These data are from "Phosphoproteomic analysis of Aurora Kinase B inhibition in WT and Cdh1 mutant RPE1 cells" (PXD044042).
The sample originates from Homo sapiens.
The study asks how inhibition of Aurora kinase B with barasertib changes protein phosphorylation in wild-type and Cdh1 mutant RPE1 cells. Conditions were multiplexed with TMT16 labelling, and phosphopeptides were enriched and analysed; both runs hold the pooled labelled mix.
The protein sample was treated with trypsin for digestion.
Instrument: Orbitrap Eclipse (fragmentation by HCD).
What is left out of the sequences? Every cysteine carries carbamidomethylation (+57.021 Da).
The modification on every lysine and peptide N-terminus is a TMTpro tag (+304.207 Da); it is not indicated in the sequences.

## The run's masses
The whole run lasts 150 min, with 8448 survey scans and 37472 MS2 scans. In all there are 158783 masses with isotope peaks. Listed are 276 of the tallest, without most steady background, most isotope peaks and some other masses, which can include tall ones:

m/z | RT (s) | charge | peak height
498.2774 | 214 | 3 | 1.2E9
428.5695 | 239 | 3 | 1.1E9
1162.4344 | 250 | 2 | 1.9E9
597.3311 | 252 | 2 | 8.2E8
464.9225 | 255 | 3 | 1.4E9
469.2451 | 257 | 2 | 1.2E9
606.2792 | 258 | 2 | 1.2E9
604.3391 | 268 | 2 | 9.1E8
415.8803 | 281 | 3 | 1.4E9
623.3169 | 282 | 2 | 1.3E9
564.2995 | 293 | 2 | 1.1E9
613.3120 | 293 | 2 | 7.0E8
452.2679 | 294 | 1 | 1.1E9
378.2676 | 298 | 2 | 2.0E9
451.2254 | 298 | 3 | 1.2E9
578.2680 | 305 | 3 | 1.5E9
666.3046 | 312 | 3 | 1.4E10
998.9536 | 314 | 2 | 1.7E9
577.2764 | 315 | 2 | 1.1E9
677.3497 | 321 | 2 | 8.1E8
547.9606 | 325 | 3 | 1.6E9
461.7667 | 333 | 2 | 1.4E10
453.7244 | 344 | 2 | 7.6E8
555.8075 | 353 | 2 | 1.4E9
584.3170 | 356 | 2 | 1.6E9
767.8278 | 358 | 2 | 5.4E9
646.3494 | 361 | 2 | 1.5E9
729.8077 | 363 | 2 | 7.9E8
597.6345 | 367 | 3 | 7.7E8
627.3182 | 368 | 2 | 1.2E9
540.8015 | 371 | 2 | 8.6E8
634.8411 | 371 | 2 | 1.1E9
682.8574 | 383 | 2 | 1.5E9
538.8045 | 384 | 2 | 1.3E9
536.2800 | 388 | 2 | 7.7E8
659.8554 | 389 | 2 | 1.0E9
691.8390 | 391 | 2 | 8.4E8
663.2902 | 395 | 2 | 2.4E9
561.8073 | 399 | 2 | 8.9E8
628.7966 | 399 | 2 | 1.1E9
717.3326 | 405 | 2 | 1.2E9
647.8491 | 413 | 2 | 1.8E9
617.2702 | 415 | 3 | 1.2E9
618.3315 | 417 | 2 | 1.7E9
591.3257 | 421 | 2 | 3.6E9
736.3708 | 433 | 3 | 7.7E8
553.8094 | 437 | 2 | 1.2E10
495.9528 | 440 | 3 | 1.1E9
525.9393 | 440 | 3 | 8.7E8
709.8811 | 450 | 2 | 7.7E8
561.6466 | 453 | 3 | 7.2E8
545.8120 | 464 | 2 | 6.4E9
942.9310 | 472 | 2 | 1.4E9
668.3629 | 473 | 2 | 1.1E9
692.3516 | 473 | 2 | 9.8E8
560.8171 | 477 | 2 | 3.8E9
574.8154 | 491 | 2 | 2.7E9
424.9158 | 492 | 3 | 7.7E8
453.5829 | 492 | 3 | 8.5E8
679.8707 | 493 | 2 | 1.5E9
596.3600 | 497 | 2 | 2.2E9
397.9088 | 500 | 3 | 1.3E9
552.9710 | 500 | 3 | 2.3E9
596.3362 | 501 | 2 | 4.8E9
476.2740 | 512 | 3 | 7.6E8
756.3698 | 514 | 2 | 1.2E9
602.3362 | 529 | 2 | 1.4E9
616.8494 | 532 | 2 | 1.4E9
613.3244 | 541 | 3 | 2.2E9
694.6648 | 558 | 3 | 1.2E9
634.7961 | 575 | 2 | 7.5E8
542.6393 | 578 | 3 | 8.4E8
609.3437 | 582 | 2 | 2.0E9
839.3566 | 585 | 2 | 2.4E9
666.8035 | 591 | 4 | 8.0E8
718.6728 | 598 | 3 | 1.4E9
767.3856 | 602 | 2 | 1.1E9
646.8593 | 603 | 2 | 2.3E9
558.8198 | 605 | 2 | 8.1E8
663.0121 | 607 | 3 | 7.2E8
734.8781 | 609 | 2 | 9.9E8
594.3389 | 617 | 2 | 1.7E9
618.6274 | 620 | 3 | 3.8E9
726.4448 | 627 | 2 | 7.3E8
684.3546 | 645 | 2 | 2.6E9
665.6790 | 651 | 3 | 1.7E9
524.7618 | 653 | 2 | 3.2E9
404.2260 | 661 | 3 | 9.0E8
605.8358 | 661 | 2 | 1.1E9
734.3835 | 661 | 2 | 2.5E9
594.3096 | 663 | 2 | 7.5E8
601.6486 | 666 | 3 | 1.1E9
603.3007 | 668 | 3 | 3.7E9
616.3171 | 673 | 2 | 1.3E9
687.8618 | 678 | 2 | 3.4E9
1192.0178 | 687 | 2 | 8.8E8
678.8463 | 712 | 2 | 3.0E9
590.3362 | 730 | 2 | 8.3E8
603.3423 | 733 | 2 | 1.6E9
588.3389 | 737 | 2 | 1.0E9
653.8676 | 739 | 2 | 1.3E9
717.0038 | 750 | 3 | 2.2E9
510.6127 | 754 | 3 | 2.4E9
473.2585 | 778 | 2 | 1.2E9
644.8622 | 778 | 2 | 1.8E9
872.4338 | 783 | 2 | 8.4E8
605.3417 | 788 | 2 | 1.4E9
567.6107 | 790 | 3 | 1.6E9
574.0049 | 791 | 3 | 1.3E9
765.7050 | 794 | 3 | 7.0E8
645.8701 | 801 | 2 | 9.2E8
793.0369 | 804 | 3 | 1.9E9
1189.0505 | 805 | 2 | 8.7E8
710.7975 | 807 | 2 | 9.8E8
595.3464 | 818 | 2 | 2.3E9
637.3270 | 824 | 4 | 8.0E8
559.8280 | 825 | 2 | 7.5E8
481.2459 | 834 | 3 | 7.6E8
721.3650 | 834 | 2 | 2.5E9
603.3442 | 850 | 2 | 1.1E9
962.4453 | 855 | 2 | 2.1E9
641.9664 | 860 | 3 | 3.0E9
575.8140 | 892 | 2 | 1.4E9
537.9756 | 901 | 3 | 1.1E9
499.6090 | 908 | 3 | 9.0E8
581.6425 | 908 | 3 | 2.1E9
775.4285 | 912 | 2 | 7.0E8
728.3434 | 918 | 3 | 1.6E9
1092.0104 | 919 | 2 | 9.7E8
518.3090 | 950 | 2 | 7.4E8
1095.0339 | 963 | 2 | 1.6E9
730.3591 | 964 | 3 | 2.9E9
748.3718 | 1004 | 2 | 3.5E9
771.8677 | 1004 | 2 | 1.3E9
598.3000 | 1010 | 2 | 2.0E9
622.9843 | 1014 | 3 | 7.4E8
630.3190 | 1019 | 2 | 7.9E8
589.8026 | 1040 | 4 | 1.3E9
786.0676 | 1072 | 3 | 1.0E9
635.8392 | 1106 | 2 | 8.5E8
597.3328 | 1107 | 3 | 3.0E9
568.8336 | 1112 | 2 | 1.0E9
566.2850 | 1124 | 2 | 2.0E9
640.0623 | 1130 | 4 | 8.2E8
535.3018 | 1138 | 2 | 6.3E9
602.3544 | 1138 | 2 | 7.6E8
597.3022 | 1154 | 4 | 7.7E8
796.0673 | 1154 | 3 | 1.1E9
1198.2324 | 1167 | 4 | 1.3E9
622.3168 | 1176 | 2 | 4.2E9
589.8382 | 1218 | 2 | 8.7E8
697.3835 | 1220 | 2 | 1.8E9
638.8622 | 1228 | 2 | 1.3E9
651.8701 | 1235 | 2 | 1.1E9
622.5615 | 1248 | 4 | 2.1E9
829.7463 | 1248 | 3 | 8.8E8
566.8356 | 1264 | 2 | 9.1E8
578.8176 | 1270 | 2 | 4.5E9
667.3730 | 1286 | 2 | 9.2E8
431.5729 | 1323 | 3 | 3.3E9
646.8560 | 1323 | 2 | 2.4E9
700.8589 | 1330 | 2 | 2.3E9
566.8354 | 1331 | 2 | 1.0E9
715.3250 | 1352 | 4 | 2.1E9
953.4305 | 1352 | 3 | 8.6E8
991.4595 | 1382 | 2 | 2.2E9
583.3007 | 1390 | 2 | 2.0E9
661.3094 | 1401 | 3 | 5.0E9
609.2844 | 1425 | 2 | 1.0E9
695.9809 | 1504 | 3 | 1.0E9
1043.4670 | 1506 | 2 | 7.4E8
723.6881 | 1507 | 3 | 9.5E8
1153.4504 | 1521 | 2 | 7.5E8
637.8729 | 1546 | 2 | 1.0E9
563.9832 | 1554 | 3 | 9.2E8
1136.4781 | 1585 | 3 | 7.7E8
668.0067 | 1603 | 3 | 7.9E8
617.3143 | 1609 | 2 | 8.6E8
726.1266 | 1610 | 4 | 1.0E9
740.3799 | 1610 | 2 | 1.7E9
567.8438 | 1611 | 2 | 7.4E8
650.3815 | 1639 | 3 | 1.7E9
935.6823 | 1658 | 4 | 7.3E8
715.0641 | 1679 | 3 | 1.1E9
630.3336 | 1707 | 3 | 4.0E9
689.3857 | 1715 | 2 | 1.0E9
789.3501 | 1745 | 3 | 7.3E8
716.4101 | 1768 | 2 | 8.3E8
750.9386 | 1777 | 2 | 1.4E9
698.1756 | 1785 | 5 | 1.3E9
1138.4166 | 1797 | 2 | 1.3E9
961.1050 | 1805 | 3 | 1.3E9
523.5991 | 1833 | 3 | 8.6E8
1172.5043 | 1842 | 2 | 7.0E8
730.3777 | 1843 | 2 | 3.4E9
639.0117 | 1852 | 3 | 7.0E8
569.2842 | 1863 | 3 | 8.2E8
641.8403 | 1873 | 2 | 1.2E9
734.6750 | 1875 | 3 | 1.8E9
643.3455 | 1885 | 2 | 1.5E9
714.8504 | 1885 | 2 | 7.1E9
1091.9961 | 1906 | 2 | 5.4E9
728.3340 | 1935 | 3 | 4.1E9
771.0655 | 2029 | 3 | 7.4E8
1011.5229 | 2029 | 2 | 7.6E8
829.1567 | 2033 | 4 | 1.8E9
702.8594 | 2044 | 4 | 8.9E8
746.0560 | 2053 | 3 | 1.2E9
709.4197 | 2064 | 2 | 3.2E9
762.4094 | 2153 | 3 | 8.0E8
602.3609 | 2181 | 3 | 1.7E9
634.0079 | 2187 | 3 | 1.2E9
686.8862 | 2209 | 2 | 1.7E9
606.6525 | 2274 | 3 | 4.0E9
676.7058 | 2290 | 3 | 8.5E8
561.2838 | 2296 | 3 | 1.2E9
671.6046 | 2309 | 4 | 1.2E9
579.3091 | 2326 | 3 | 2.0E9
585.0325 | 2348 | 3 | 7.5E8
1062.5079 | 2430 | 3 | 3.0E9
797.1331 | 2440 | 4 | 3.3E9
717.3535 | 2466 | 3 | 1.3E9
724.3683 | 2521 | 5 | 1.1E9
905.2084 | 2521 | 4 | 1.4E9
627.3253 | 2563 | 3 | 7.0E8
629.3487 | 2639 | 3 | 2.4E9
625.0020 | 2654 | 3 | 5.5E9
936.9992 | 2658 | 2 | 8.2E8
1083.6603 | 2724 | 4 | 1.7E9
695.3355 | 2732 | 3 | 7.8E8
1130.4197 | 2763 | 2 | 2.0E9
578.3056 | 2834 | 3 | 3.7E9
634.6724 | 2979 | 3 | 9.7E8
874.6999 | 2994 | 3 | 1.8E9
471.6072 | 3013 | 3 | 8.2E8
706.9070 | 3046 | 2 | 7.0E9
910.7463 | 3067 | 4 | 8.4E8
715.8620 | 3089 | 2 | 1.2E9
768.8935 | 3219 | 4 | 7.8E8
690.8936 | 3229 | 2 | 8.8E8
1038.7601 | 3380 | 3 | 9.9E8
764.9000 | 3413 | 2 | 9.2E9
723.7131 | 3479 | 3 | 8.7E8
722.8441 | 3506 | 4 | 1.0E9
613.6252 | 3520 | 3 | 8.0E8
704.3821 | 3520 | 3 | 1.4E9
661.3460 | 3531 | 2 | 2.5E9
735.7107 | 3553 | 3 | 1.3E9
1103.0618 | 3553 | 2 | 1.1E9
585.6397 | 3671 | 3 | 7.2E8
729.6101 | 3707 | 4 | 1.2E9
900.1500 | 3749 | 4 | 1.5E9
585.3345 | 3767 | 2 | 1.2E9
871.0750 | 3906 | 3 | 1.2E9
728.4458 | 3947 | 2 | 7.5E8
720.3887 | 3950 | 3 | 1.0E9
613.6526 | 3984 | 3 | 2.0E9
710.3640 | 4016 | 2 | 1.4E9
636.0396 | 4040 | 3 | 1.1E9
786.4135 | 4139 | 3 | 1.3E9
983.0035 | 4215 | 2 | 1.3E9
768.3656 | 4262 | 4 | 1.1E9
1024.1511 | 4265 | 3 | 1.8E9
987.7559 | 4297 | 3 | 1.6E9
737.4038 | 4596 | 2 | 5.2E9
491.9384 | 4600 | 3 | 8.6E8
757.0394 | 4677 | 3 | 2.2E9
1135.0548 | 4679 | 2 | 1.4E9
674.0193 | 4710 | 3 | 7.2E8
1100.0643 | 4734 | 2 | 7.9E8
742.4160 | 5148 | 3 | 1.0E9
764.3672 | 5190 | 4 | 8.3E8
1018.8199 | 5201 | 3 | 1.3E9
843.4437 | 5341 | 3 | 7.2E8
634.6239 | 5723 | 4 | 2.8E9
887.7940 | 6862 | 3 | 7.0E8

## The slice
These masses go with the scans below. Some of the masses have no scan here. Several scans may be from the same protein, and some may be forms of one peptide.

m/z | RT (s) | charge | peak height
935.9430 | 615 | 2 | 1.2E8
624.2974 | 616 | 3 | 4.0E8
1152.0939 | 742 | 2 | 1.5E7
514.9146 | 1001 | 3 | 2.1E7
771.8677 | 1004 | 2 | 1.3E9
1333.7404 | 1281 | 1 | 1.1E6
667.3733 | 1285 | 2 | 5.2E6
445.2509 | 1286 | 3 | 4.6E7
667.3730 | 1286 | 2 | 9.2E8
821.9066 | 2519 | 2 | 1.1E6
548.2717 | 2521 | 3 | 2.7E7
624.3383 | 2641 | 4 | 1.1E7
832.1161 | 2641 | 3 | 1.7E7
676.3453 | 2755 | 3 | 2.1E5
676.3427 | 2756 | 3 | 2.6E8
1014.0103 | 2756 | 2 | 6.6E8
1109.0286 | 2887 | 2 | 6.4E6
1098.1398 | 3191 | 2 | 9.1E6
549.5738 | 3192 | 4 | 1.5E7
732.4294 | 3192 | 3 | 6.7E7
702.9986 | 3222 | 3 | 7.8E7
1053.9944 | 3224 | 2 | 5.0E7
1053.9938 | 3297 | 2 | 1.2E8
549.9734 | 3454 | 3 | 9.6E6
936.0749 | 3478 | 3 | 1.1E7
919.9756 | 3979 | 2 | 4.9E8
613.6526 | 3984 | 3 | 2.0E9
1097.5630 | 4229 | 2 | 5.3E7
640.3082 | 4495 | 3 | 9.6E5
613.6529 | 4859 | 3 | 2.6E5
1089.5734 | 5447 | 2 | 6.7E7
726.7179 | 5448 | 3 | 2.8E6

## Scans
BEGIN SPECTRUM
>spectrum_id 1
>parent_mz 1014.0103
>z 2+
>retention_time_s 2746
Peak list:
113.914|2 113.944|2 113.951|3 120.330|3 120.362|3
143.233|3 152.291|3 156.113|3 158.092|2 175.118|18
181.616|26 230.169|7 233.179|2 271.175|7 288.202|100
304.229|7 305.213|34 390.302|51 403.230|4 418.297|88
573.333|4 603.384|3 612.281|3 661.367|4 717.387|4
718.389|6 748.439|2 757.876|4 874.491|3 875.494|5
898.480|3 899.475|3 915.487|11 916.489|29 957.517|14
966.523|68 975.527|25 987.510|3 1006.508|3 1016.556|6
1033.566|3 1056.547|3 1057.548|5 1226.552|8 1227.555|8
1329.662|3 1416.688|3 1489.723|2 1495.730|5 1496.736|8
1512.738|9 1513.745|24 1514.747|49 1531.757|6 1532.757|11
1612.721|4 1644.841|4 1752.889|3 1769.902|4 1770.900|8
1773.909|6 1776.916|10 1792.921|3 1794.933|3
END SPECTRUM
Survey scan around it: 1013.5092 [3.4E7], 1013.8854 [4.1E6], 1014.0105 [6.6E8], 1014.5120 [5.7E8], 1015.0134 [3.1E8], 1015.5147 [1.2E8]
Top hit: LPSGSGAAS[Phospho]PTGSAVDIR (90%)
From: Neuroblast differentiation-associated protein AHNAK (AHNAK, Q09666)
Explained peaks:
158.092,y1-NH3
175.118,y1
271.175,y2-NH3
288.202,y2
305.213,whole tag
390.302,a1
403.230,y3
418.297,b1
573.333,y5
717.387,y7
874.491,b7
915.487,y9

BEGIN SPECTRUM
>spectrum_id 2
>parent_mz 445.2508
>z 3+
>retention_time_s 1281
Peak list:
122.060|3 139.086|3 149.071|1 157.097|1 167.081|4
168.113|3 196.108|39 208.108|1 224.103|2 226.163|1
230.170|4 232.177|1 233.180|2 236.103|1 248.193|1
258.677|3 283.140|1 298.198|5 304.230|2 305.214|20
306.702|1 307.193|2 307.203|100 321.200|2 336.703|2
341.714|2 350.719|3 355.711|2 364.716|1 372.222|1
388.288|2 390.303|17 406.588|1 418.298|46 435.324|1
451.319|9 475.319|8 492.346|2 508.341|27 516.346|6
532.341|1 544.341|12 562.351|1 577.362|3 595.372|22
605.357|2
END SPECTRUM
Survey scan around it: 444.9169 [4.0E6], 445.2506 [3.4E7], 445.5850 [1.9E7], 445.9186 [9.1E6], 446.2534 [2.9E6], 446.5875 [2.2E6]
Top hit: LGS[Phospho]PSGK (98%)
From: Neuroblast differentiation-associated protein AHNAK (AHNAK, Q09666)
Explained peaks:
226.163,y1++
305.214,whole tag
390.303,a1
418.298,b1
451.319,y1
475.319,b2
508.341,y2
544.341,b3-H3PO4
577.362,y3-H2O
595.372,y3

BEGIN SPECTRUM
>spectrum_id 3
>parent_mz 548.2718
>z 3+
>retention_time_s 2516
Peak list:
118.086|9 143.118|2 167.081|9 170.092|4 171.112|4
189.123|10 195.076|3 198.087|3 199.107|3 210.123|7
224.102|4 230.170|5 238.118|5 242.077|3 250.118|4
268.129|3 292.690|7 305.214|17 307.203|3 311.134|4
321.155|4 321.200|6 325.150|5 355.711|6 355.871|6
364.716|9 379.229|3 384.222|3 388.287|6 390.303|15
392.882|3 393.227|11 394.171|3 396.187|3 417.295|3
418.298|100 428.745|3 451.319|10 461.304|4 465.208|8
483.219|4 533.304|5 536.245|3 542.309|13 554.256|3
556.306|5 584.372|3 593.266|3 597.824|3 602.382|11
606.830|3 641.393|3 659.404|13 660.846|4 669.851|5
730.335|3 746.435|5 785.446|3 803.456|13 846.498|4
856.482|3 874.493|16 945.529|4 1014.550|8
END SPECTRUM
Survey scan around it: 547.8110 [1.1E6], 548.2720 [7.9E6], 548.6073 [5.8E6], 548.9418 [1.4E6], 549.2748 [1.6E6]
Compared with scan 1, the neutral mass is about 384.21 Da lighter. The peaks in common include scan 1's b1 and b7. Shifted by that mass: scan 1's y5 to 189.123 (y2 here).
Top hit: LPSGSGAAS[Phospho]PTGSAV (95%)
From: Neuroblast differentiation-associated protein AHNAK (AHNAK, Q09666)
Explained peaks:
118.086,y1
171.112,y2-H2O
189.123,y2
199.107,int PT
305.214,whole tag
390.303,a1
418.298,b1
584.372,b3-H2O
602.382,b3
641.393,b4-H2O
659.404,b4
746.435,b5
785.446,b6-H2O
803.456,b6
846.498,a7
856.482,b7-H2O
874.493,b7
945.529,b8
1014.550,b9-H3PO4

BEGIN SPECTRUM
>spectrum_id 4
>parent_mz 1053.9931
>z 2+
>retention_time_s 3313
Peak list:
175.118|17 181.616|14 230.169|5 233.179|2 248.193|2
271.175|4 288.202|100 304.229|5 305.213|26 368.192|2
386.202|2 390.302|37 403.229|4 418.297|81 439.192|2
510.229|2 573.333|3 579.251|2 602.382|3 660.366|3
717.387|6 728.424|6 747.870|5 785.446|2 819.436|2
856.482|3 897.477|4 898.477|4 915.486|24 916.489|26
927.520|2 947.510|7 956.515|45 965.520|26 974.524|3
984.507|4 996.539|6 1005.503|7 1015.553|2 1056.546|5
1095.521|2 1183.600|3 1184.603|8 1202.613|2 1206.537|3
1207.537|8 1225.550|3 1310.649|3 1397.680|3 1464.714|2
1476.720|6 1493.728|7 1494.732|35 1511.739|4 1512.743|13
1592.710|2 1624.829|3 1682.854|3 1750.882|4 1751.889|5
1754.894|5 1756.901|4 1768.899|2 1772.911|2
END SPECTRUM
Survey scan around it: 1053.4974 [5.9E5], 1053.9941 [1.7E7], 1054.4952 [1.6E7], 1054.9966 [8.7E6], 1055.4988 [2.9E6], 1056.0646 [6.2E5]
Against scan 1, the neutral mass is about 79.97 Da heavier. Recurring here: scan 1's b1, y1, y2, y3, y5, y7 and y9.
Top hit: LPSGS[Phospho]GAAS[Phospho]PTGSAVDIR (95%)
From: Neuroblast differentiation-associated protein AHNAK (AHNAK, Q09666)
Explained peaks:
175.118,y1
271.175,y2-NH3
288.202,y2
305.213,whole tag
386.202,y3-NH3
390.302,a1
403.229,y3
418.297,b1
573.333,y5
602.382,b3
660.366,y6
717.387,y7
728.424,b5-H3PO4
785.446,b6-H3PO4
856.482,b7-H3PO4
897.477,y9-H2O
898.477,y9-H2O isotope
915.486,y9
916.489,y9 isotope
927.520,b8-H3PO4
984.507,y10-H3PO4
1183.600,y13-H3PO4
1206.537,y12-H2O
1207.537,y12-NH3

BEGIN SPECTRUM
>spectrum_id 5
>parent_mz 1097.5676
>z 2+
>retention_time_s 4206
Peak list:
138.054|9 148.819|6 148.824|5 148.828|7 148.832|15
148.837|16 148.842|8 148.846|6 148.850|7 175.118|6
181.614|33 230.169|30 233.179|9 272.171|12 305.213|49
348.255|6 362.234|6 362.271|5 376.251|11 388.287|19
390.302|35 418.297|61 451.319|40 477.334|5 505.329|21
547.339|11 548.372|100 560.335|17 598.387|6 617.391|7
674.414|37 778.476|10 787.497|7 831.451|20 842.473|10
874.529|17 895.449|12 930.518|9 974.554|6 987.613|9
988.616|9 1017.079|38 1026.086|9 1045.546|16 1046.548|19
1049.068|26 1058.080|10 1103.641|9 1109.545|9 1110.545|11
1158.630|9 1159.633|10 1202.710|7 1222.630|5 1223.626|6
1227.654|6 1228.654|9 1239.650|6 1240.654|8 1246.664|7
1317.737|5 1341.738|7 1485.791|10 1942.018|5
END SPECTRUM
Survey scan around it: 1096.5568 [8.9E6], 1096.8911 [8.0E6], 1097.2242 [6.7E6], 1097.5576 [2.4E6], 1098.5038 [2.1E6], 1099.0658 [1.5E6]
Top hit: ISM[Oxidation]QDVDLSLGS[Phospho]PK (99%)
From: Neuroblast differentiation-associated protein AHNAK (AHNAK, Q09666)
Explained peaks:
305.213,whole tag
390.302,a1
418.297,b1
451.319,y1
477.334,a2
505.329,b2
548.372,y2
617.391,y3-H3PO4
674.414,y4-H3PO4
787.497,y5-H3PO4
831.451,b5-CH4SO
874.529,y6-H3PO4
895.449,b5
930.518,b6-CH4SO
987.613,y7-H3PO4
988.616,y7-H3PO4 isotope
1045.546,b7-CH4SO
1046.548,b7-CH4SO isotope
1109.545,b7
1110.545,b7 isotope
1158.630,b8-CH4SO
1159.633,b8-CH4SO isotope
1222.630,b8
1223.626,b8 isotope

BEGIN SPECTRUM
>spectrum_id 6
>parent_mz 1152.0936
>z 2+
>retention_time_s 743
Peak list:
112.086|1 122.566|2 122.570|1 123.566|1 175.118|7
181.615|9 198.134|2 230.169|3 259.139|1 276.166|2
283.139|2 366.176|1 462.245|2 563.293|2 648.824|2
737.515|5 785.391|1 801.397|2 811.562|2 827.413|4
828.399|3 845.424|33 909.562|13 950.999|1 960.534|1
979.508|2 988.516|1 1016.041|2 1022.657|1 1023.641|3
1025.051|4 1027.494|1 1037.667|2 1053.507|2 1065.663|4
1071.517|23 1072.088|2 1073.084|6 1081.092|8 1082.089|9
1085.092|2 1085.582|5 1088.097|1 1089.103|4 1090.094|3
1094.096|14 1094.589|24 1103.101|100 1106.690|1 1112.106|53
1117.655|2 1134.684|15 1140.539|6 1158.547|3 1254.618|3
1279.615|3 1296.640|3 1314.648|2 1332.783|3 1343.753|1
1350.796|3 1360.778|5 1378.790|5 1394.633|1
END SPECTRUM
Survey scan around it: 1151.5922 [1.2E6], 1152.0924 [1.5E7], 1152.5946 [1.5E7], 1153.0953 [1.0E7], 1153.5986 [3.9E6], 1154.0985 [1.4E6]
Top hit: KGDRS[Phospho]PEPGQTWTR (99%)
From: Neuroblast differentiation-associated protein AHNAK (AHNAK, Q09666)
Explained peaks:
112.086,imm R-NH3
175.118,y1
259.139,y2-NH3
276.166,y2
283.139,int PGQ
462.245,y3
563.293,y4
648.824,y11-H3PO4++
737.515,b1
827.413,y7-H2O
828.399,y7-NH3
845.424,y7
909.562,b3
1016.041,b13-H3PO4++
1037.667,a4
1053.507,y9-H2O
1065.663,b4
1071.517,y9
1103.101,precursor-H3PO4++
1134.684,b5-H3PO4
1140.539,y10-H3PO4
1296.640,y11-H3PO4
1360.778,b7-H3PO4

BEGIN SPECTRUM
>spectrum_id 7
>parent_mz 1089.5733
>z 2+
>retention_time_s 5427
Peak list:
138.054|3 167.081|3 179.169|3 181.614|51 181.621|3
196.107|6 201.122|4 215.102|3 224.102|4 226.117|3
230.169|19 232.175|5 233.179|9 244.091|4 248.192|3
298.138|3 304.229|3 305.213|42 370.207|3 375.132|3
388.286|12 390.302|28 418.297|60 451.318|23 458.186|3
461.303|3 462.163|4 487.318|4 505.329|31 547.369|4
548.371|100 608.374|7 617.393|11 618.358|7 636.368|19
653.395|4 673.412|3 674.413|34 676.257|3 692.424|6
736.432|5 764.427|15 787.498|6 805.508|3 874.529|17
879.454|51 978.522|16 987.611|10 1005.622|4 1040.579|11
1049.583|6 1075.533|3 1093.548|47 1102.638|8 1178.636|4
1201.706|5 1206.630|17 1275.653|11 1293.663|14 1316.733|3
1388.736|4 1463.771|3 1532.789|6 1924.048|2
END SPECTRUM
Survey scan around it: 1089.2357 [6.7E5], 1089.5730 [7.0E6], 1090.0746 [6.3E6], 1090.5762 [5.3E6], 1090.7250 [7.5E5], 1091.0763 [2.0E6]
Compared with scan 5, the neutral mass is about 15.99 Da lighter. Shared peaks include scan 5's b1, b2, y1 and y2. Shifted by that mass: that scan's b5 to 879.454, b7 to 1093.548, b8 to 1206.630.
Top hit: ISMQDVDLSLGS[Phospho]PK (99%)
From: Neuroblast differentiation-associated protein AHNAK (AHNAK, Q09666)
Explained peaks:
201.122,int LS
215.102,int DV
244.091,int QD
305.213,whole tag
375.132,int MQD
390.302,a1
418.297,b1
451.318,y1
458.186,int QDVD
462.163,int SMQD
487.318,b2-H2O
505.329,b2
548.371,y2
608.374,a3
617.393,y3-H3PO4
618.358,b3-H2O
636.368,b3
674.413,y4-H3PO4
736.432,a4
764.427,b4
787.498,y5-H3PO4
874.529,y6-H3PO4
879.454,b5
978.522,b6
987.611,y7-H3PO4
1040.579,precursor-H3PO4++
1075.533,b7-H2O
1093.548,b7
1102.638,y8-H3PO4
1178.636,a8
1201.706,y9-H3PO4
1206.630,b8
1275.653,b9-H2O
1293.663,b9
1316.733,y10-H3PO4
1388.736,b10-H2O
1463.771,b11
1532.789,b12-H3PO4

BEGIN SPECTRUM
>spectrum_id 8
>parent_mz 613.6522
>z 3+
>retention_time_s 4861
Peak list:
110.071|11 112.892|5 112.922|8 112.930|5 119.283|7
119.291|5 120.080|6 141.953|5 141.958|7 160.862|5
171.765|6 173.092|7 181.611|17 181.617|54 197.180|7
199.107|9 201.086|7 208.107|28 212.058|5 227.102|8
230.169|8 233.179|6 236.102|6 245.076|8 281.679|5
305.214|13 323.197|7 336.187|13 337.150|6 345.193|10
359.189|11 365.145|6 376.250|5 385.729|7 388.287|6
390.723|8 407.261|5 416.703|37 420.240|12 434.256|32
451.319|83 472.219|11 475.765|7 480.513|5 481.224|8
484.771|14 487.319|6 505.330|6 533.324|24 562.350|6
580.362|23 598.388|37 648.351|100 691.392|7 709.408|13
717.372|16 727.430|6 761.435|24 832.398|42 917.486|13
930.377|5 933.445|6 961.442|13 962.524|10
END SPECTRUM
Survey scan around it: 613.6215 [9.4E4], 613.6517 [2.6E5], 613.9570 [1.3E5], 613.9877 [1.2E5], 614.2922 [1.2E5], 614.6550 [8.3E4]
Top hit: DIDISS[Phospho]PEFK (75%) or DIDIS[Phospho]SPEFK (20%)
From: Neuroblast differentiation-associated protein AHNAK (AHNAK, Q09666)
Explained peaks (first sequence):
120.080,imm F
305.214,whole tag
420.240,b1
451.319,y1
505.330,a2
533.324,b2
598.388,y2
648.351,b3
727.430,y3
761.435,b4
917.486,b6-H3PO4

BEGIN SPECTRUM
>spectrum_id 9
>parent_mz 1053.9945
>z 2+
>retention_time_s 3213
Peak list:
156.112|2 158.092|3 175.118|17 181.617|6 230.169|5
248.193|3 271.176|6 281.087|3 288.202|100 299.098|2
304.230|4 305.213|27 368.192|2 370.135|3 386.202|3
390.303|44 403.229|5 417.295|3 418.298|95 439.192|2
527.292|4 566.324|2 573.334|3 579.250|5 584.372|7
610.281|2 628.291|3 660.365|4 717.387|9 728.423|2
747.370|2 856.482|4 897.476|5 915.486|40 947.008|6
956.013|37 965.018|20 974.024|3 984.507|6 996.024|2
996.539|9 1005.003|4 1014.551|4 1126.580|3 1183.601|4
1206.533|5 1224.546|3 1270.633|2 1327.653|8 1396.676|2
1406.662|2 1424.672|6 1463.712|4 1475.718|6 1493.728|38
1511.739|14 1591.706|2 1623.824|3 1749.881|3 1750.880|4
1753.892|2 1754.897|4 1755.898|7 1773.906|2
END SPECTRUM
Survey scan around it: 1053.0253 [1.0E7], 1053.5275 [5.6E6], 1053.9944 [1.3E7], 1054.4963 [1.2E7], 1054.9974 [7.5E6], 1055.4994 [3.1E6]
The same precursor as scan 4, but 2 min earlier. A modification may sit on another residue here, which would move the fragments between the two sites. Recurring here: scan 4's b1, y1, y2, y3, y5, y6, y7 and y9.
Top hit: LPS[Phospho]GSGAAS[Phospho]PTGSAVDIR (95%)
From: Neuroblast differentiation-associated protein AHNAK (AHNAK, Q09666)
Explained peaks:
158.092,y1-NH3
175.118,y1
271.176,y2-NH3
288.202,y2
305.213,whole tag
386.202,y3-NH3
390.303,a1
403.229,y3
418.298,b1
573.334,y5
584.372,b3-H3PO4
660.365,y6
717.387,y7
728.423,b5-H3PO4
856.482,b7-H3PO4
897.476,y9-H2O
915.486,y9
984.507,y10-H3PO4
1005.003,precursor-H3PO4++
1126.580,y12-H3PO4
1183.601,y13-H3PO4
1270.633,y14-H3PO4
1327.653,y15-H3PO4
1591.706,y17-H3PO4

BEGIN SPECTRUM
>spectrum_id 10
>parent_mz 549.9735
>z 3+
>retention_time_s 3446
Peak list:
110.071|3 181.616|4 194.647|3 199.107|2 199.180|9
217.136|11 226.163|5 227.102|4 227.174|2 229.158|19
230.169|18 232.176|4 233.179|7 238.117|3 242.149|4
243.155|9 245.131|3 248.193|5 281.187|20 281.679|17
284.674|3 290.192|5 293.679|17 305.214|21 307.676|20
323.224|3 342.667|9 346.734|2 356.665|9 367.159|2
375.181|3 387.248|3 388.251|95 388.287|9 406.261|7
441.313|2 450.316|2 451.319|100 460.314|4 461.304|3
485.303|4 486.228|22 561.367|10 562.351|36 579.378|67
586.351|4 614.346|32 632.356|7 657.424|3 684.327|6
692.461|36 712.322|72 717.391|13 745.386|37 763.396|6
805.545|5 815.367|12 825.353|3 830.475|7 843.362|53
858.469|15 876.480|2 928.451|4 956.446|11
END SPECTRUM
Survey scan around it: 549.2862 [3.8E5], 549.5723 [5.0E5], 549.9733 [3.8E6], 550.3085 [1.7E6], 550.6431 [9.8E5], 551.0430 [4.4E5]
Top hit: T[Phospho]PEMIIQK (99%)
From: Neuroblast differentiation-associated protein AHNAK (AHNAK, Q09666)
Explained peaks:
199.107,int PE-CO
199.180,int II-CO
217.136,int MI-CO
226.163,y1++
227.102,int PE
227.174,int II
242.149,int IQ
245.131,int MI
281.679,y2-NH3++
290.192,y2++
305.214,whole tag
346.734,y3++
451.319,y1
485.303,b2-H3PO4
486.228,b1
561.367,y2-H2O
562.351,y2-NH3
579.378,y2
614.346,b3-H3PO4
684.327,a3
692.461,y3
712.322,b3
745.386,b4-H3PO4
805.545,y4
815.367,a4
825.353,b4-H2O
843.362,b4
858.469,b5-H3PO4
928.451,a5
956.446,b5

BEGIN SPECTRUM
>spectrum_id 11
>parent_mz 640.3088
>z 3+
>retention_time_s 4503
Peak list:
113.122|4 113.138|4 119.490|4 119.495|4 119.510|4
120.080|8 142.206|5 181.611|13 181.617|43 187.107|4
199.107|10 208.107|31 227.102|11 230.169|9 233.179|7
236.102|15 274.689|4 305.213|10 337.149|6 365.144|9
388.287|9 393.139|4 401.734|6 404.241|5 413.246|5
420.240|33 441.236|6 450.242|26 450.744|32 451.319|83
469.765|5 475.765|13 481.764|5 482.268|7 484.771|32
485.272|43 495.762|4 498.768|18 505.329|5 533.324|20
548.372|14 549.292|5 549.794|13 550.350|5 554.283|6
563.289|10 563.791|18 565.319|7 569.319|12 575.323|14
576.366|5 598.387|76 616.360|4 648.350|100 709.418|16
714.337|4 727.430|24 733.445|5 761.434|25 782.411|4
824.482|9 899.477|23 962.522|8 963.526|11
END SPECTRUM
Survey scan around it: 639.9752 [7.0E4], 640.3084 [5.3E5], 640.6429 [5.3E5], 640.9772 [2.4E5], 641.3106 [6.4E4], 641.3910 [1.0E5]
Top hit: DIDIS[Phospho]S[Phospho]PEFK (99%)
From: Neuroblast differentiation-associated protein AHNAK (AHNAK, Q09666)
Explained peaks:
120.080,imm F
199.107,int PE-CO
227.102,int PE
305.213,whole tag
420.240,b1
451.319,y1
505.329,a2
533.324,b2
598.387,y2
648.350,b3
709.418,y3-H2O
727.430,y3
761.434,b4
824.482,y4

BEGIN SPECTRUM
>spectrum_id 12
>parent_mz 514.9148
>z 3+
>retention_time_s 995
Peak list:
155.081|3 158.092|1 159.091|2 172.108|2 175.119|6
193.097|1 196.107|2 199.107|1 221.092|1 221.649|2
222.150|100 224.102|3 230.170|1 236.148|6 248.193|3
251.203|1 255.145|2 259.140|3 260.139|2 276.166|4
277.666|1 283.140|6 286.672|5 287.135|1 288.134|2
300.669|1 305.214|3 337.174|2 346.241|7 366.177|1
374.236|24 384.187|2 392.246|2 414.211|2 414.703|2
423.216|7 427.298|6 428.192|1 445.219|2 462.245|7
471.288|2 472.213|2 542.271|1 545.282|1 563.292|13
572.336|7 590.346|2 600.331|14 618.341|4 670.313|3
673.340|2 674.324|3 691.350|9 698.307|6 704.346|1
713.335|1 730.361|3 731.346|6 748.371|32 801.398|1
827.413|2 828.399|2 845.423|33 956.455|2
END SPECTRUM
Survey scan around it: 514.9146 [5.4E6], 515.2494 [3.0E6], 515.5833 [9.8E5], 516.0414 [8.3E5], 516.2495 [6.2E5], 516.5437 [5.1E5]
Against scan 6, this peptide measures about 760.45 Da lighter. Shared peaks include scan 6's y1, y2, y3, y4 and y7.
Top hit: S[Phospho]PEPGQTWTR (99%)
From: Neuroblast differentiation-associated protein AHNAK (AHNAK, Q09666)
Explained peaks:
155.081,int PG
158.092,y1-NH3
159.091,imm W
175.119,y1
259.140,y2-NH3
260.139,int TW-CO
276.166,y2
283.140,int PGQ
287.135,int GQT
288.134,int TW
305.214,whole tag
337.174,y5-H2O++
366.177,y6-NH3++
384.187,int PGQT
414.211,y7-H2O++
414.703,y7-NH3++
423.216,y7++
445.219,y3-NH3
462.245,y3
471.288,b2-H3PO4
472.213,b1
545.282,y4-H2O
563.292,y4
600.331,b3-H3PO4
670.313,a3
673.340,y5-H2O
674.324,y5-NH3
691.350,y5
698.307,b3
730.361,y6-H2O
731.346,y6-NH3
748.371,y6
827.413,y7-H2O
828.399,y7-NH3
845.423,y7
956.455,y8-H2O

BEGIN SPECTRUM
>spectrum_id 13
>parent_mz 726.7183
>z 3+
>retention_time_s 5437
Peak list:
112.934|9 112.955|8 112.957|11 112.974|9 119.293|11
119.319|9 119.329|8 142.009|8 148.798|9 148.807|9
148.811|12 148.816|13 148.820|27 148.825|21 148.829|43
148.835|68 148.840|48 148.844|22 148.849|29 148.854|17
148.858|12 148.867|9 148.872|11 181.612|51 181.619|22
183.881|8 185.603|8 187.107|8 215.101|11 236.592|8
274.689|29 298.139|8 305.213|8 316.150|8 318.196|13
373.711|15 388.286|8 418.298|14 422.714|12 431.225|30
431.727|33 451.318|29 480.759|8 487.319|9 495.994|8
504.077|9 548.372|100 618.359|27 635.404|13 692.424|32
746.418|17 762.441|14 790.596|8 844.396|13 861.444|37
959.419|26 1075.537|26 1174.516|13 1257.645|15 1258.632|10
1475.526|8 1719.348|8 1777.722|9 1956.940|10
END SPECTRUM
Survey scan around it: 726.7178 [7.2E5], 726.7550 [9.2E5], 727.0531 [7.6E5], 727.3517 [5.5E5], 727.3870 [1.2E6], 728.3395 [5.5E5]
Same neutral mass as scan 7, in a different charge state and at about the same time. A modification may sit on another residue here, which would move the fragments between the two sites. Recurring here: scan 7's b1, y1 and y2.
Top hit: IS[Phospho]MQDVDLSLGSPK (99%)
From: Neuroblast differentiation-associated protein AHNAK (AHNAK, Q09666)
Explained peaks:
274.689,y2++
298.139,int DLS-H2O
305.213,whole tag
316.150,int DLS
418.298,b1
451.318,y1
487.319,b2-H3PO4
548.372,y2
618.359,b3-H3PO4
635.404,y3
692.424,y4
746.418,b4-H3PO4
844.396,b4
861.444,b5-H3PO4
959.419,b5
1075.537,b7-H3PO4

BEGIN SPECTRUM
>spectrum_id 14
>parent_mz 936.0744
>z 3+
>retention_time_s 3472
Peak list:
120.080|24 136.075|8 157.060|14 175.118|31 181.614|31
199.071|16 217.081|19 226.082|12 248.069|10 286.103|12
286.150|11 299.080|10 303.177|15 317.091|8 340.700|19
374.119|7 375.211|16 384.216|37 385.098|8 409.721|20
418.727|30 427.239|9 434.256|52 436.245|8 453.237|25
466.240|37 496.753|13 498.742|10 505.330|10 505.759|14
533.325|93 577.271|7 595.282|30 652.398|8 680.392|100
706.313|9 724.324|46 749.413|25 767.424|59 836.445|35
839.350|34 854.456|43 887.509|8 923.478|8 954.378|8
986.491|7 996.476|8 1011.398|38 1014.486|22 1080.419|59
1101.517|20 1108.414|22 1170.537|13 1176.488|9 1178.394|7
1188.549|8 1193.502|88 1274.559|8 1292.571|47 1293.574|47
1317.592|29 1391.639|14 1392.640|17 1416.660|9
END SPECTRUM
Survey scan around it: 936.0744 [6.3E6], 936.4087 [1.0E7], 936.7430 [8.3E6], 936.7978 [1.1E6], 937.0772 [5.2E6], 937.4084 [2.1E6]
Top hit: EVFSSCSSEVVLS[Phospho]GDDEEYQR (99%)
From: Neuroblast differentiation-associated protein AHNAK (AHNAK, Q09666)
Explained peaks:
120.080,imm F
136.075,imm Y
175.118,y1
199.071,int SE-H2O
217.081,int SE
248.069,int SC
286.150,y2-NH3
303.177,y2
374.119,int DEE
434.256,b1
466.240,y3
505.330,a2
533.325,b2
577.271,y4-H2O
595.282,y4
652.398,a3
680.392,b3
706.313,y5-H2O
724.324,y5
749.413,b4-H2O
767.424,b4
836.445,b5-H2O
839.350,y6
854.456,b5
954.378,y7
986.491,a6
996.476,b6-H2O
1011.398,y8
1014.486,b6
1080.419,y9-H3PO4
1101.517,b7
1170.537,b8-H2O
1178.394,y9
1188.549,b8
1193.502,y10-H3PO4
1292.571,y11-H3PO4
1293.574,y11-H3PO4 isotope
1317.592,b9
1391.639,y12-H3PO4
1392.640,y12-H3PO4 isotope
1416.660,b10

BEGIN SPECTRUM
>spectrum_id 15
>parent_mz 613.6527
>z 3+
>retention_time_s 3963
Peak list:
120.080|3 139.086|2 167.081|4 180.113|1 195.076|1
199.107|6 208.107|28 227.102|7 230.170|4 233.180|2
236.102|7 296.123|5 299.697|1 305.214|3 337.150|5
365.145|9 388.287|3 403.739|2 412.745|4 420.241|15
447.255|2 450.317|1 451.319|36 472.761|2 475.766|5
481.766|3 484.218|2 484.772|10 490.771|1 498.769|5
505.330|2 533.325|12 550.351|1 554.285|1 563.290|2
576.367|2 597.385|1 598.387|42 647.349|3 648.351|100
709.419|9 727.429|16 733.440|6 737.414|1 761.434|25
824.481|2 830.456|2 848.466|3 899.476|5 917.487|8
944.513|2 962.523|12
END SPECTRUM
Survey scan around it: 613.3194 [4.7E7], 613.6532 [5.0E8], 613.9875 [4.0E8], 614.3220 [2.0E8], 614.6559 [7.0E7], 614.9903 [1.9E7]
Relative to scan 11, this peptide measures about 79.97 Da lighter. Shared peaks include scan 11's b1, b2, b3, b4, y1, y2, y3 and y4.
Top hit: DIDISS[Phospho]PEFK (99%)
From: Neuroblast differentiation-associated protein AHNAK (AHNAK, Q09666)
Explained peaks:
120.080,imm F
199.107,int PE-CO
227.102,int PE
299.697,y2++
305.214,whole tag
403.739,y4-H2O++
412.745,y4++
420.241,b1
447.255,y5-H3PO4++
451.319,y1
490.771,y6-H3PO4++
505.330,a2
533.325,b2
598.387,y2
648.351,b3
709.419,y3-H2O
727.429,y3
733.440,a4
761.434,b4
824.481,y4
830.456,b5-H2O
848.466,b5
917.487,b6-H3PO4

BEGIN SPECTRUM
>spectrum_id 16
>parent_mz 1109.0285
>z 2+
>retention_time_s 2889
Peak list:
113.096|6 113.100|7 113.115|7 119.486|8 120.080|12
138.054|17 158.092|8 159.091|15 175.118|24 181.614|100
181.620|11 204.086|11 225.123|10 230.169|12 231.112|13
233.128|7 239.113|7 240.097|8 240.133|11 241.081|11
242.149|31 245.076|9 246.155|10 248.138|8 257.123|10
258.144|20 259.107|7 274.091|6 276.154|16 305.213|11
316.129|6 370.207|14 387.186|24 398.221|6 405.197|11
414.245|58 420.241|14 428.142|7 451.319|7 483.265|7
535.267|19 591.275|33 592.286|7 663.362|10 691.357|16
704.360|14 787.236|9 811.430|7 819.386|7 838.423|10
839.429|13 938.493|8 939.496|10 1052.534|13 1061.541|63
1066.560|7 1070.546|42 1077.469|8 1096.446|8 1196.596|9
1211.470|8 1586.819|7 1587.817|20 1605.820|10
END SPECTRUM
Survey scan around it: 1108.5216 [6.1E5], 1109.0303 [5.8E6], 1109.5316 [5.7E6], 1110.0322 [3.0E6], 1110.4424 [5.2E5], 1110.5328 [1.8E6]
Top hit: DDGVFVQEVTQNS[Phospho]PAAR (98%)
From: Neuroblast differentiation-associated protein AHNAK (AHNAK, Q09666)
Explained peaks:
120.080,imm F
158.092,y1-NH3
175.118,y1
246.155,y2
305.213,whole tag
414.245,y4
420.241,b1
483.265,y5-H3PO4
535.267,b2
592.286,b3
663.362,a4
691.357,b4
838.423,b5

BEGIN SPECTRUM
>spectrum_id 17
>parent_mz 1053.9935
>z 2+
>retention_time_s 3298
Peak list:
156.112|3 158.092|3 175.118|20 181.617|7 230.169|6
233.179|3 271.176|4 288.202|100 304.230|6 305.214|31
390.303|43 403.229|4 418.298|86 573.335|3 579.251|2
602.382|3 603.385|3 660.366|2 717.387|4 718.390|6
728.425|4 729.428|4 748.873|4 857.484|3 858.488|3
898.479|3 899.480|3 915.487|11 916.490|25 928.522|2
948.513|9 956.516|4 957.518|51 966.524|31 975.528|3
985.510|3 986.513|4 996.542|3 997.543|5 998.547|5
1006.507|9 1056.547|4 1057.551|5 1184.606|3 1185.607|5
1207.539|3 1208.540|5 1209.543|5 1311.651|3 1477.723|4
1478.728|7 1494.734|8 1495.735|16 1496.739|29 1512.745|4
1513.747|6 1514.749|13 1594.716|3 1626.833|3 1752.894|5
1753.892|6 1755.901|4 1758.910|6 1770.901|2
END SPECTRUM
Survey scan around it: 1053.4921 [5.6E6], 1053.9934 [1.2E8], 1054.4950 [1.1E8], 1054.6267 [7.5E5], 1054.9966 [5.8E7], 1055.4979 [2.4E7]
The same precursor as scan 4 and at about the same time. Shared peaks include scan 4's b3, y1, y2, y3, y5, y6, y7 and y9.
Top hit: LPSGS[Phospho]GAAS[Phospho]PTGSAVDIR (95%)
From: Neuroblast differentiation-associated protein AHNAK (AHNAK, Q09666)
Explained peaks:
158.092,y1-NH3
175.118,y1
271.176,y2-NH3
288.202,y2
305.214,whole tag
390.303,a1
403.229,y3
418.298,b1
573.335,y5
602.382,b3
660.366,y6
717.387,y7
728.425,b5-H3PO4
915.487,y9
1207.539,y12-NH3

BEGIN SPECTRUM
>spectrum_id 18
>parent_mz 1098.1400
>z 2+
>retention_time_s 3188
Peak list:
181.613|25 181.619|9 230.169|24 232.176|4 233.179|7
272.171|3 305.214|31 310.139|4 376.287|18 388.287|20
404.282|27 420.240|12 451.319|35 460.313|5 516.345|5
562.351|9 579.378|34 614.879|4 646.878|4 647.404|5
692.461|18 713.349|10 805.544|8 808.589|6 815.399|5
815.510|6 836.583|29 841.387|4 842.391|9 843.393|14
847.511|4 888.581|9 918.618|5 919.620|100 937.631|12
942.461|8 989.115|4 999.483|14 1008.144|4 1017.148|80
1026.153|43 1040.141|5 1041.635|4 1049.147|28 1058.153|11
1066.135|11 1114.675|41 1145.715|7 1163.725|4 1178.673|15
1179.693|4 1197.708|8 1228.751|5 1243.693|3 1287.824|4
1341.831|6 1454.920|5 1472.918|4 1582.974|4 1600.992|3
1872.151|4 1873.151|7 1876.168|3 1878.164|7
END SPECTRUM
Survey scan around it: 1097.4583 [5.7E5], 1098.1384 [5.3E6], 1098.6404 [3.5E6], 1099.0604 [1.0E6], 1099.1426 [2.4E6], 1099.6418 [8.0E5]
Against scan 10, this peptide measures about 547.37 Da heavier. Recurring here: scan 10's y1, y2, y3 and y4.
Top hit: VKT[Phospho]PEM[Oxidation]IIQK (99%)
From: Neuroblast differentiation-associated protein AHNAK (AHNAK, Q09666)
Explained peaks:
305.214,whole tag
376.287,a1
404.282,b1
451.319,y1
562.351,y2-NH3
579.378,y2
646.878,b6-H3PO4++
692.461,y3
805.544,y4
808.589,a2
836.583,b2
847.511,y9-H3PO4++
888.581,y5-CH4SO
919.620,b3-H3PO4
1049.147,precursor-H3PO4++
1066.135,precursor-CH4SO++
1114.675,y7-CH4SO
1145.715,b5-H3PO4
1178.673,y7
1243.693,b5

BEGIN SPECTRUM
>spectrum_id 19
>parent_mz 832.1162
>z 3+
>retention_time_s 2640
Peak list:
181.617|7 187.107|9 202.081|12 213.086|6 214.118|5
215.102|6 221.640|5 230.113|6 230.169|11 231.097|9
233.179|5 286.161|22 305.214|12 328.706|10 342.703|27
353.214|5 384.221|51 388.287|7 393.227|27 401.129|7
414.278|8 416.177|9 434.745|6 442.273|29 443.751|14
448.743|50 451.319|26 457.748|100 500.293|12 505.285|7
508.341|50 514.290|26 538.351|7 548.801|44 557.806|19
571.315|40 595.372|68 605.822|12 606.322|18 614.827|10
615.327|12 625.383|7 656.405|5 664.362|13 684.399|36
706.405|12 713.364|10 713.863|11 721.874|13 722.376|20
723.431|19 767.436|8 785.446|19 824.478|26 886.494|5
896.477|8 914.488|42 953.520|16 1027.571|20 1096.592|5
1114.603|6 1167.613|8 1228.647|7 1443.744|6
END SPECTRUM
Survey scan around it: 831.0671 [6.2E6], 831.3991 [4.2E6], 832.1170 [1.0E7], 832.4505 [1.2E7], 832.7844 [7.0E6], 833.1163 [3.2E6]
Top hit: HELTEISNVDVETQSGK (99%)
From: Neuroblast differentiation-associated protein AHNAK (AHNAK, Q09666)
Explained peaks:
187.107,int VD-CO
202.081,int SN
213.086,int TE-H2O
214.118,int NV
215.102,int VD
221.640,b1++
230.113,int TQ
231.097,int TE
286.161,b2++
305.214,whole tag
342.703,b3++
353.214,y4-H2O++
384.221,b4-H2O++
393.227,b4++
414.278,a1
416.177,int SNVD
442.273,b1
448.743,b5-H2O++
451.319,y1
457.748,b5++
505.285,b6-H2O++
508.341,y2
514.290,b6++
548.801,b7-H2O++
557.806,b7++
571.315,b2
595.372,y3
605.822,b8-H2O++
606.322,b8-H2O++ isotope
614.827,b8++
615.327,b8++ isotope
656.405,a3
664.362,b9++
684.399,b3
706.405,y4-NH3
713.364,b10-NH3++
713.863,b10-NH3++ isotope
721.874,b10++
722.376,b10++ isotope
723.431,y4
767.436,b4-H2O
785.446,b4
824.478,y5
886.494,a5
896.477,b5-H2O
914.488,b5
953.520,y6
1027.571,b6
1096.592,b7-H2O
1114.603,b7
1167.613,y8
1228.647,b8

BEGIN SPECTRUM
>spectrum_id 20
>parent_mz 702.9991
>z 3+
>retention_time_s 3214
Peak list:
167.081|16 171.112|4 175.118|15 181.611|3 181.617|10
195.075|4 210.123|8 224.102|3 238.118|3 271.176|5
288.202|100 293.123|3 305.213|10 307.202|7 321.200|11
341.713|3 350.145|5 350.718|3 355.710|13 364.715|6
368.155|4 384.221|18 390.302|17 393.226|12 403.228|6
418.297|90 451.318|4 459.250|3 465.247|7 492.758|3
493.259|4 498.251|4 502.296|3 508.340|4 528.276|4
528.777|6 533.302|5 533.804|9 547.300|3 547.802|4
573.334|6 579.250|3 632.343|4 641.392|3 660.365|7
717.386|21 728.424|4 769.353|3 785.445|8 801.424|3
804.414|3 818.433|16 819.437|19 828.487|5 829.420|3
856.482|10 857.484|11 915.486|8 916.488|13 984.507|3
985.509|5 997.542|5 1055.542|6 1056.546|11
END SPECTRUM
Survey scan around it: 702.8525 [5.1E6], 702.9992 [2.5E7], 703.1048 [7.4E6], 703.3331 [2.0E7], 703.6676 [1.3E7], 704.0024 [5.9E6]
Same neutral mass as scan 9, at another charge and at about the same time. Shared peaks include that scan's b1, y1, y2, y3, y5, y6, y7 and y9.
Top hit: LPS[Phospho]GSGAAS[Phospho]PTGSAVDIR (85%) or LPSGS[Phospho]GAAS[Phospho]PTGSAVDIR (10%)
From: Neuroblast differentiation-associated protein AHNAK (AHNAK, Q09666)
Explained peaks (first sequence):
171.112,int AV
175.118,y1
271.176,y2-NH3
288.202,y2
305.213,whole tag
390.302,a1
403.228,y3
418.297,b1
492.758,y10-H3PO4++
502.296,y4
528.276,y11-H3PO4++
573.334,y5
641.392,b4-H3PO4
660.365,y6
717.386,y7
728.424,b5-H3PO4
785.445,b6-H3PO4
818.433,y8
856.482,b7-H3PO4
915.486,y9
984.507,y10-H3PO4
1055.542,y11-H3PO4

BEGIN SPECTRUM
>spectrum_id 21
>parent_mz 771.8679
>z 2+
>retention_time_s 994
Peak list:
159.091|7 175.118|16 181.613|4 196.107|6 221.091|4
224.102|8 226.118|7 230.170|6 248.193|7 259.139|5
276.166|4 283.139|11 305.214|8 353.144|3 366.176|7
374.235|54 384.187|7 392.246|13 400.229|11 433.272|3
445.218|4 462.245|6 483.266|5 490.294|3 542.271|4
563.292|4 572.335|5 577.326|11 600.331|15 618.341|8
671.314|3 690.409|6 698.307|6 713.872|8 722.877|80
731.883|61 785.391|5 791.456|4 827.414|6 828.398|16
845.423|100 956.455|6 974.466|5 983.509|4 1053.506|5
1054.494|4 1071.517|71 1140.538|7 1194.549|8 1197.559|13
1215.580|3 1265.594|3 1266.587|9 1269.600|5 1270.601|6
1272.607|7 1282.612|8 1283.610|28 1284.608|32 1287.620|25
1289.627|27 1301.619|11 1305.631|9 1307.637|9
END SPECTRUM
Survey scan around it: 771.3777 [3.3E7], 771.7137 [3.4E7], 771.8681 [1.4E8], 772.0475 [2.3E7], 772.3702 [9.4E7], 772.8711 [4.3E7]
The same neutral mass as scan 12, in a different charge state and at about the same time. Shared peaks include scan 12's b3, y1, y2, y3, y4 and y7.
Top hit: S[Phospho]PEPGQTWTR (99%)
From: Neuroblast differentiation-associated protein AHNAK (AHNAK, Q09666)
Explained peaks:
159.091,imm W
175.118,y1
259.139,y2-NH3
276.166,y2
283.139,int PGQ
305.214,whole tag
366.176,y6-NH3++
384.187,int PGQT
445.218,y3-NH3
462.245,y3
563.292,y4
600.331,b3-H3PO4
671.314,int PGQTWT
698.307,b3
722.877,precursor-H3PO4++
827.414,y7-H2O
828.398,y7-NH3
845.423,y7
956.455,y8-H2O
974.466,y8
983.509,b7-H3PO4
1053.506,y9-H2O
1054.494,y9-NH3
1071.517,y9

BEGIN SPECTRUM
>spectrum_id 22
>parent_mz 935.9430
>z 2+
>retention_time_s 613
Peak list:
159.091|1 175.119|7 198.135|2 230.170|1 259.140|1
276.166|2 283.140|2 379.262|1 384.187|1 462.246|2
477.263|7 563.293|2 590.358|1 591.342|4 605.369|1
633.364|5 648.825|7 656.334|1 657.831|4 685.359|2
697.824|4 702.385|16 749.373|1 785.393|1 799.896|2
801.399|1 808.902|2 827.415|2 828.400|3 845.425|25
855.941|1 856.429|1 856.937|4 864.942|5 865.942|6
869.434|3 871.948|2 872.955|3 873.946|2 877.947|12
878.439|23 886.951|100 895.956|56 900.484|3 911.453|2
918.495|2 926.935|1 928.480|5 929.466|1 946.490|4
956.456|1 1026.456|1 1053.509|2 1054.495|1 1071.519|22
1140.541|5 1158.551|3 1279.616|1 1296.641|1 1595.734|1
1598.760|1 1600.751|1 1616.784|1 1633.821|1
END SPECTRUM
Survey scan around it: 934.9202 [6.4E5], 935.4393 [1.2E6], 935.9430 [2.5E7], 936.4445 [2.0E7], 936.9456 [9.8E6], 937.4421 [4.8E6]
Compared with scan 12, this peptide measures about 328.15 Da heavier. Shared peaks include scan 12's y1, y2, y3, y4 and y7. Moved by the same mass: that scan's b3 to 1026.456 (b6 here).
Top hit: GDRS[Phospho]PEPGQTWTR (99%)
From: Neuroblast differentiation-associated protein AHNAK (AHNAK, Q09666)
Explained peaks:
159.091,imm W
175.119,y1
259.140,y2-NH3
276.166,y2
283.140,int PGQ
384.187,int PGQT
462.246,y3
477.263,b2
563.293,y4
605.369,a3
633.364,b3
648.825,y11-H3PO4++
656.334,b10-H3PO4++
702.385,b4-H3PO4
749.373,b11-H3PO4++
799.896,b12-H3PO4++
827.415,y7-H2O
828.400,y7-NH3
845.425,y7
886.951,precursor-H3PO4++
926.935,precursor-H2O++
928.480,b6-H3PO4
956.456,y8-H2O
1026.456,b6
1053.509,y9-H2O
1054.495,y9-NH3
1071.519,y9
1140.541,y10-H3PO4
1296.641,y11-H3PO4

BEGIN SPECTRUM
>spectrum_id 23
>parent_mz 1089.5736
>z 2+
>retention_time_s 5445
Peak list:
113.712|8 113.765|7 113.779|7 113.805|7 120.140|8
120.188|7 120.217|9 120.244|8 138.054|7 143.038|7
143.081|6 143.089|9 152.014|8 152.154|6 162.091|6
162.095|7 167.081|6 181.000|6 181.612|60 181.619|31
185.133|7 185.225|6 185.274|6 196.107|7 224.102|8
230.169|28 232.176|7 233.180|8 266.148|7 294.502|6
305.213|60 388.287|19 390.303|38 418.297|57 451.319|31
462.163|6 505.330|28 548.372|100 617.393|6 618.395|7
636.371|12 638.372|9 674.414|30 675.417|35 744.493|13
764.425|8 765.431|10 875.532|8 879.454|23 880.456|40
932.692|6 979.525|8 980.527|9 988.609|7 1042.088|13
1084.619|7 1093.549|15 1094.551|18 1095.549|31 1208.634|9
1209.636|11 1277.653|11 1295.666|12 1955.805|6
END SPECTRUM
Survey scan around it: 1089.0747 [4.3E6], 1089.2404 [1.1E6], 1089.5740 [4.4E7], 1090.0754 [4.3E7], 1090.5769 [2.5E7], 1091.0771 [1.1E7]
Same neutral mass as scan 13, in a different charge state and at about the same time. A modification may sit on another residue here, which would move the fragments between the two sites. Shared peaks include that scan's b1, y1 and y2.
Top hit: ISMQDVDLSLGS[Phospho]PK (98%)
From: Neuroblast differentiation-associated protein AHNAK (AHNAK, Q09666)
Explained peaks:
305.213,whole tag
390.303,a1
418.297,b1
451.319,y1
462.163,int SMQD
505.330,b2
548.372,y2
617.393,y3-H3PO4
636.371,b3
674.414,y4-H3PO4
764.425,b4
879.454,b5
1093.549,b7
1094.551,b7 isotope

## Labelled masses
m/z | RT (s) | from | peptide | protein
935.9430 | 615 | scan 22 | GDRS[Phospho]PEPGQTWTR | AHNAK
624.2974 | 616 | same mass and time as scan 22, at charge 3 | GDRS[Phospho]PEPGQTWTR | AHNAK
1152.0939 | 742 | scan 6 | KGDRS[Phospho]PEPGQTWTR | AHNAK
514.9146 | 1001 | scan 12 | S[Phospho]PEPGQTWTR | AHNAK
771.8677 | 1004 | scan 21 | S[Phospho]PEPGQTWTR | AHNAK
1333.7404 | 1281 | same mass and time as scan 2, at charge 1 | LGS[Phospho]PSGK | AHNAK
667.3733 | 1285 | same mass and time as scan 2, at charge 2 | LGS[Phospho]PSGK | AHNAK
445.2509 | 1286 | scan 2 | LGS[Phospho]PSGK | AHNAK
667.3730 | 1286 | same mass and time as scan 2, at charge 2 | LGS[Phospho]PSGK | AHNAK
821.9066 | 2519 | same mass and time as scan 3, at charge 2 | LPSGSGAAS[Phospho]PTGSAV | AHNAK
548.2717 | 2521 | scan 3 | LPSGSGAAS[Phospho]PTGSAV | AHNAK
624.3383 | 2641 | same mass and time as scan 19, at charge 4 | HELTEISNVDVETQSGK | AHNAK
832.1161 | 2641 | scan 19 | HELTEISNVDVETQSGK | AHNAK
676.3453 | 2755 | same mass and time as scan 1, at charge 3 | LPSGSGAAS[Phospho]PTGSAVDIR | AHNAK
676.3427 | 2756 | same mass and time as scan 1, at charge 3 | LPSGSGAAS[Phospho]PTGSAVDIR | AHNAK
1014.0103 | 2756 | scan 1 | LPSGSGAAS[Phospho]PTGSAVDIR | AHNAK
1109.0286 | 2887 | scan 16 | DDGVFVQEVTQNS[Phospho]PAAR | AHNAK
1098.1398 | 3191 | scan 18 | VKT[Phospho]PEM[Oxidation]IIQK | AHNAK
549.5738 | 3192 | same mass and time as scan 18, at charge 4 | VKT[Phospho]PEM[Oxidation]IIQK | AHNAK
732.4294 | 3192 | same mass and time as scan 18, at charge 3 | VKT[Phospho]PEM[Oxidation]IIQK | AHNAK
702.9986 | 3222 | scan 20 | LPS[Phospho]GSGAAS[Phospho]PTGSAVDIR (site uncertain) | AHNAK
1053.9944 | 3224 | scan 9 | LPS[Phospho]GSGAAS[Phospho]PTGSAVDIR | AHNAK
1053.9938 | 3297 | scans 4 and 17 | LPSGS[Phospho]GAAS[Phospho]PTGSAVDIR | AHNAK
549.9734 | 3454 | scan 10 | T[Phospho]PEMIIQK | AHNAK
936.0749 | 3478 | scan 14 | EVFSSCSSEVVLS[Phospho]GDDEEYQR | AHNAK
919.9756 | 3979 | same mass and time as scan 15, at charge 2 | DIDISS[Phospho]PEFK | AHNAK
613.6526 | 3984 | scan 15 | DIDISS[Phospho]PEFK | AHNAK
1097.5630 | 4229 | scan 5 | ISM[Oxidation]QDVDLSLGS[Phospho]PK | AHNAK
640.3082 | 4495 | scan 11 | DIDIS[Phospho]S[Phospho]PEFK | AHNAK
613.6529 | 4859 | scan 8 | DIDISS[Phospho]PEFK (site uncertain) | AHNAK
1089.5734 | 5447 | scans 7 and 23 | ISMQDVDLSLGS[Phospho]PK | AHNAK
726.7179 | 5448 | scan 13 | IS[Phospho]MQDVDLSLGSPK | AHNAK

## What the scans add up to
- Scans 1, 2, 3, 4, 5, 6, 7, 8, 9, 10, 11, 12, 13, 14, 15, 16, 17, 18, 19, 20, 21, 22 and 23: 13 peptides of Neuroblast differentiation-associated protein AHNAK (AHNAK, Q09666). These scans cover residues 29-45, 89-123, 172-181, 187-203, 208-225, 488-497, 500-513 and 557-563 of its 5890 residues.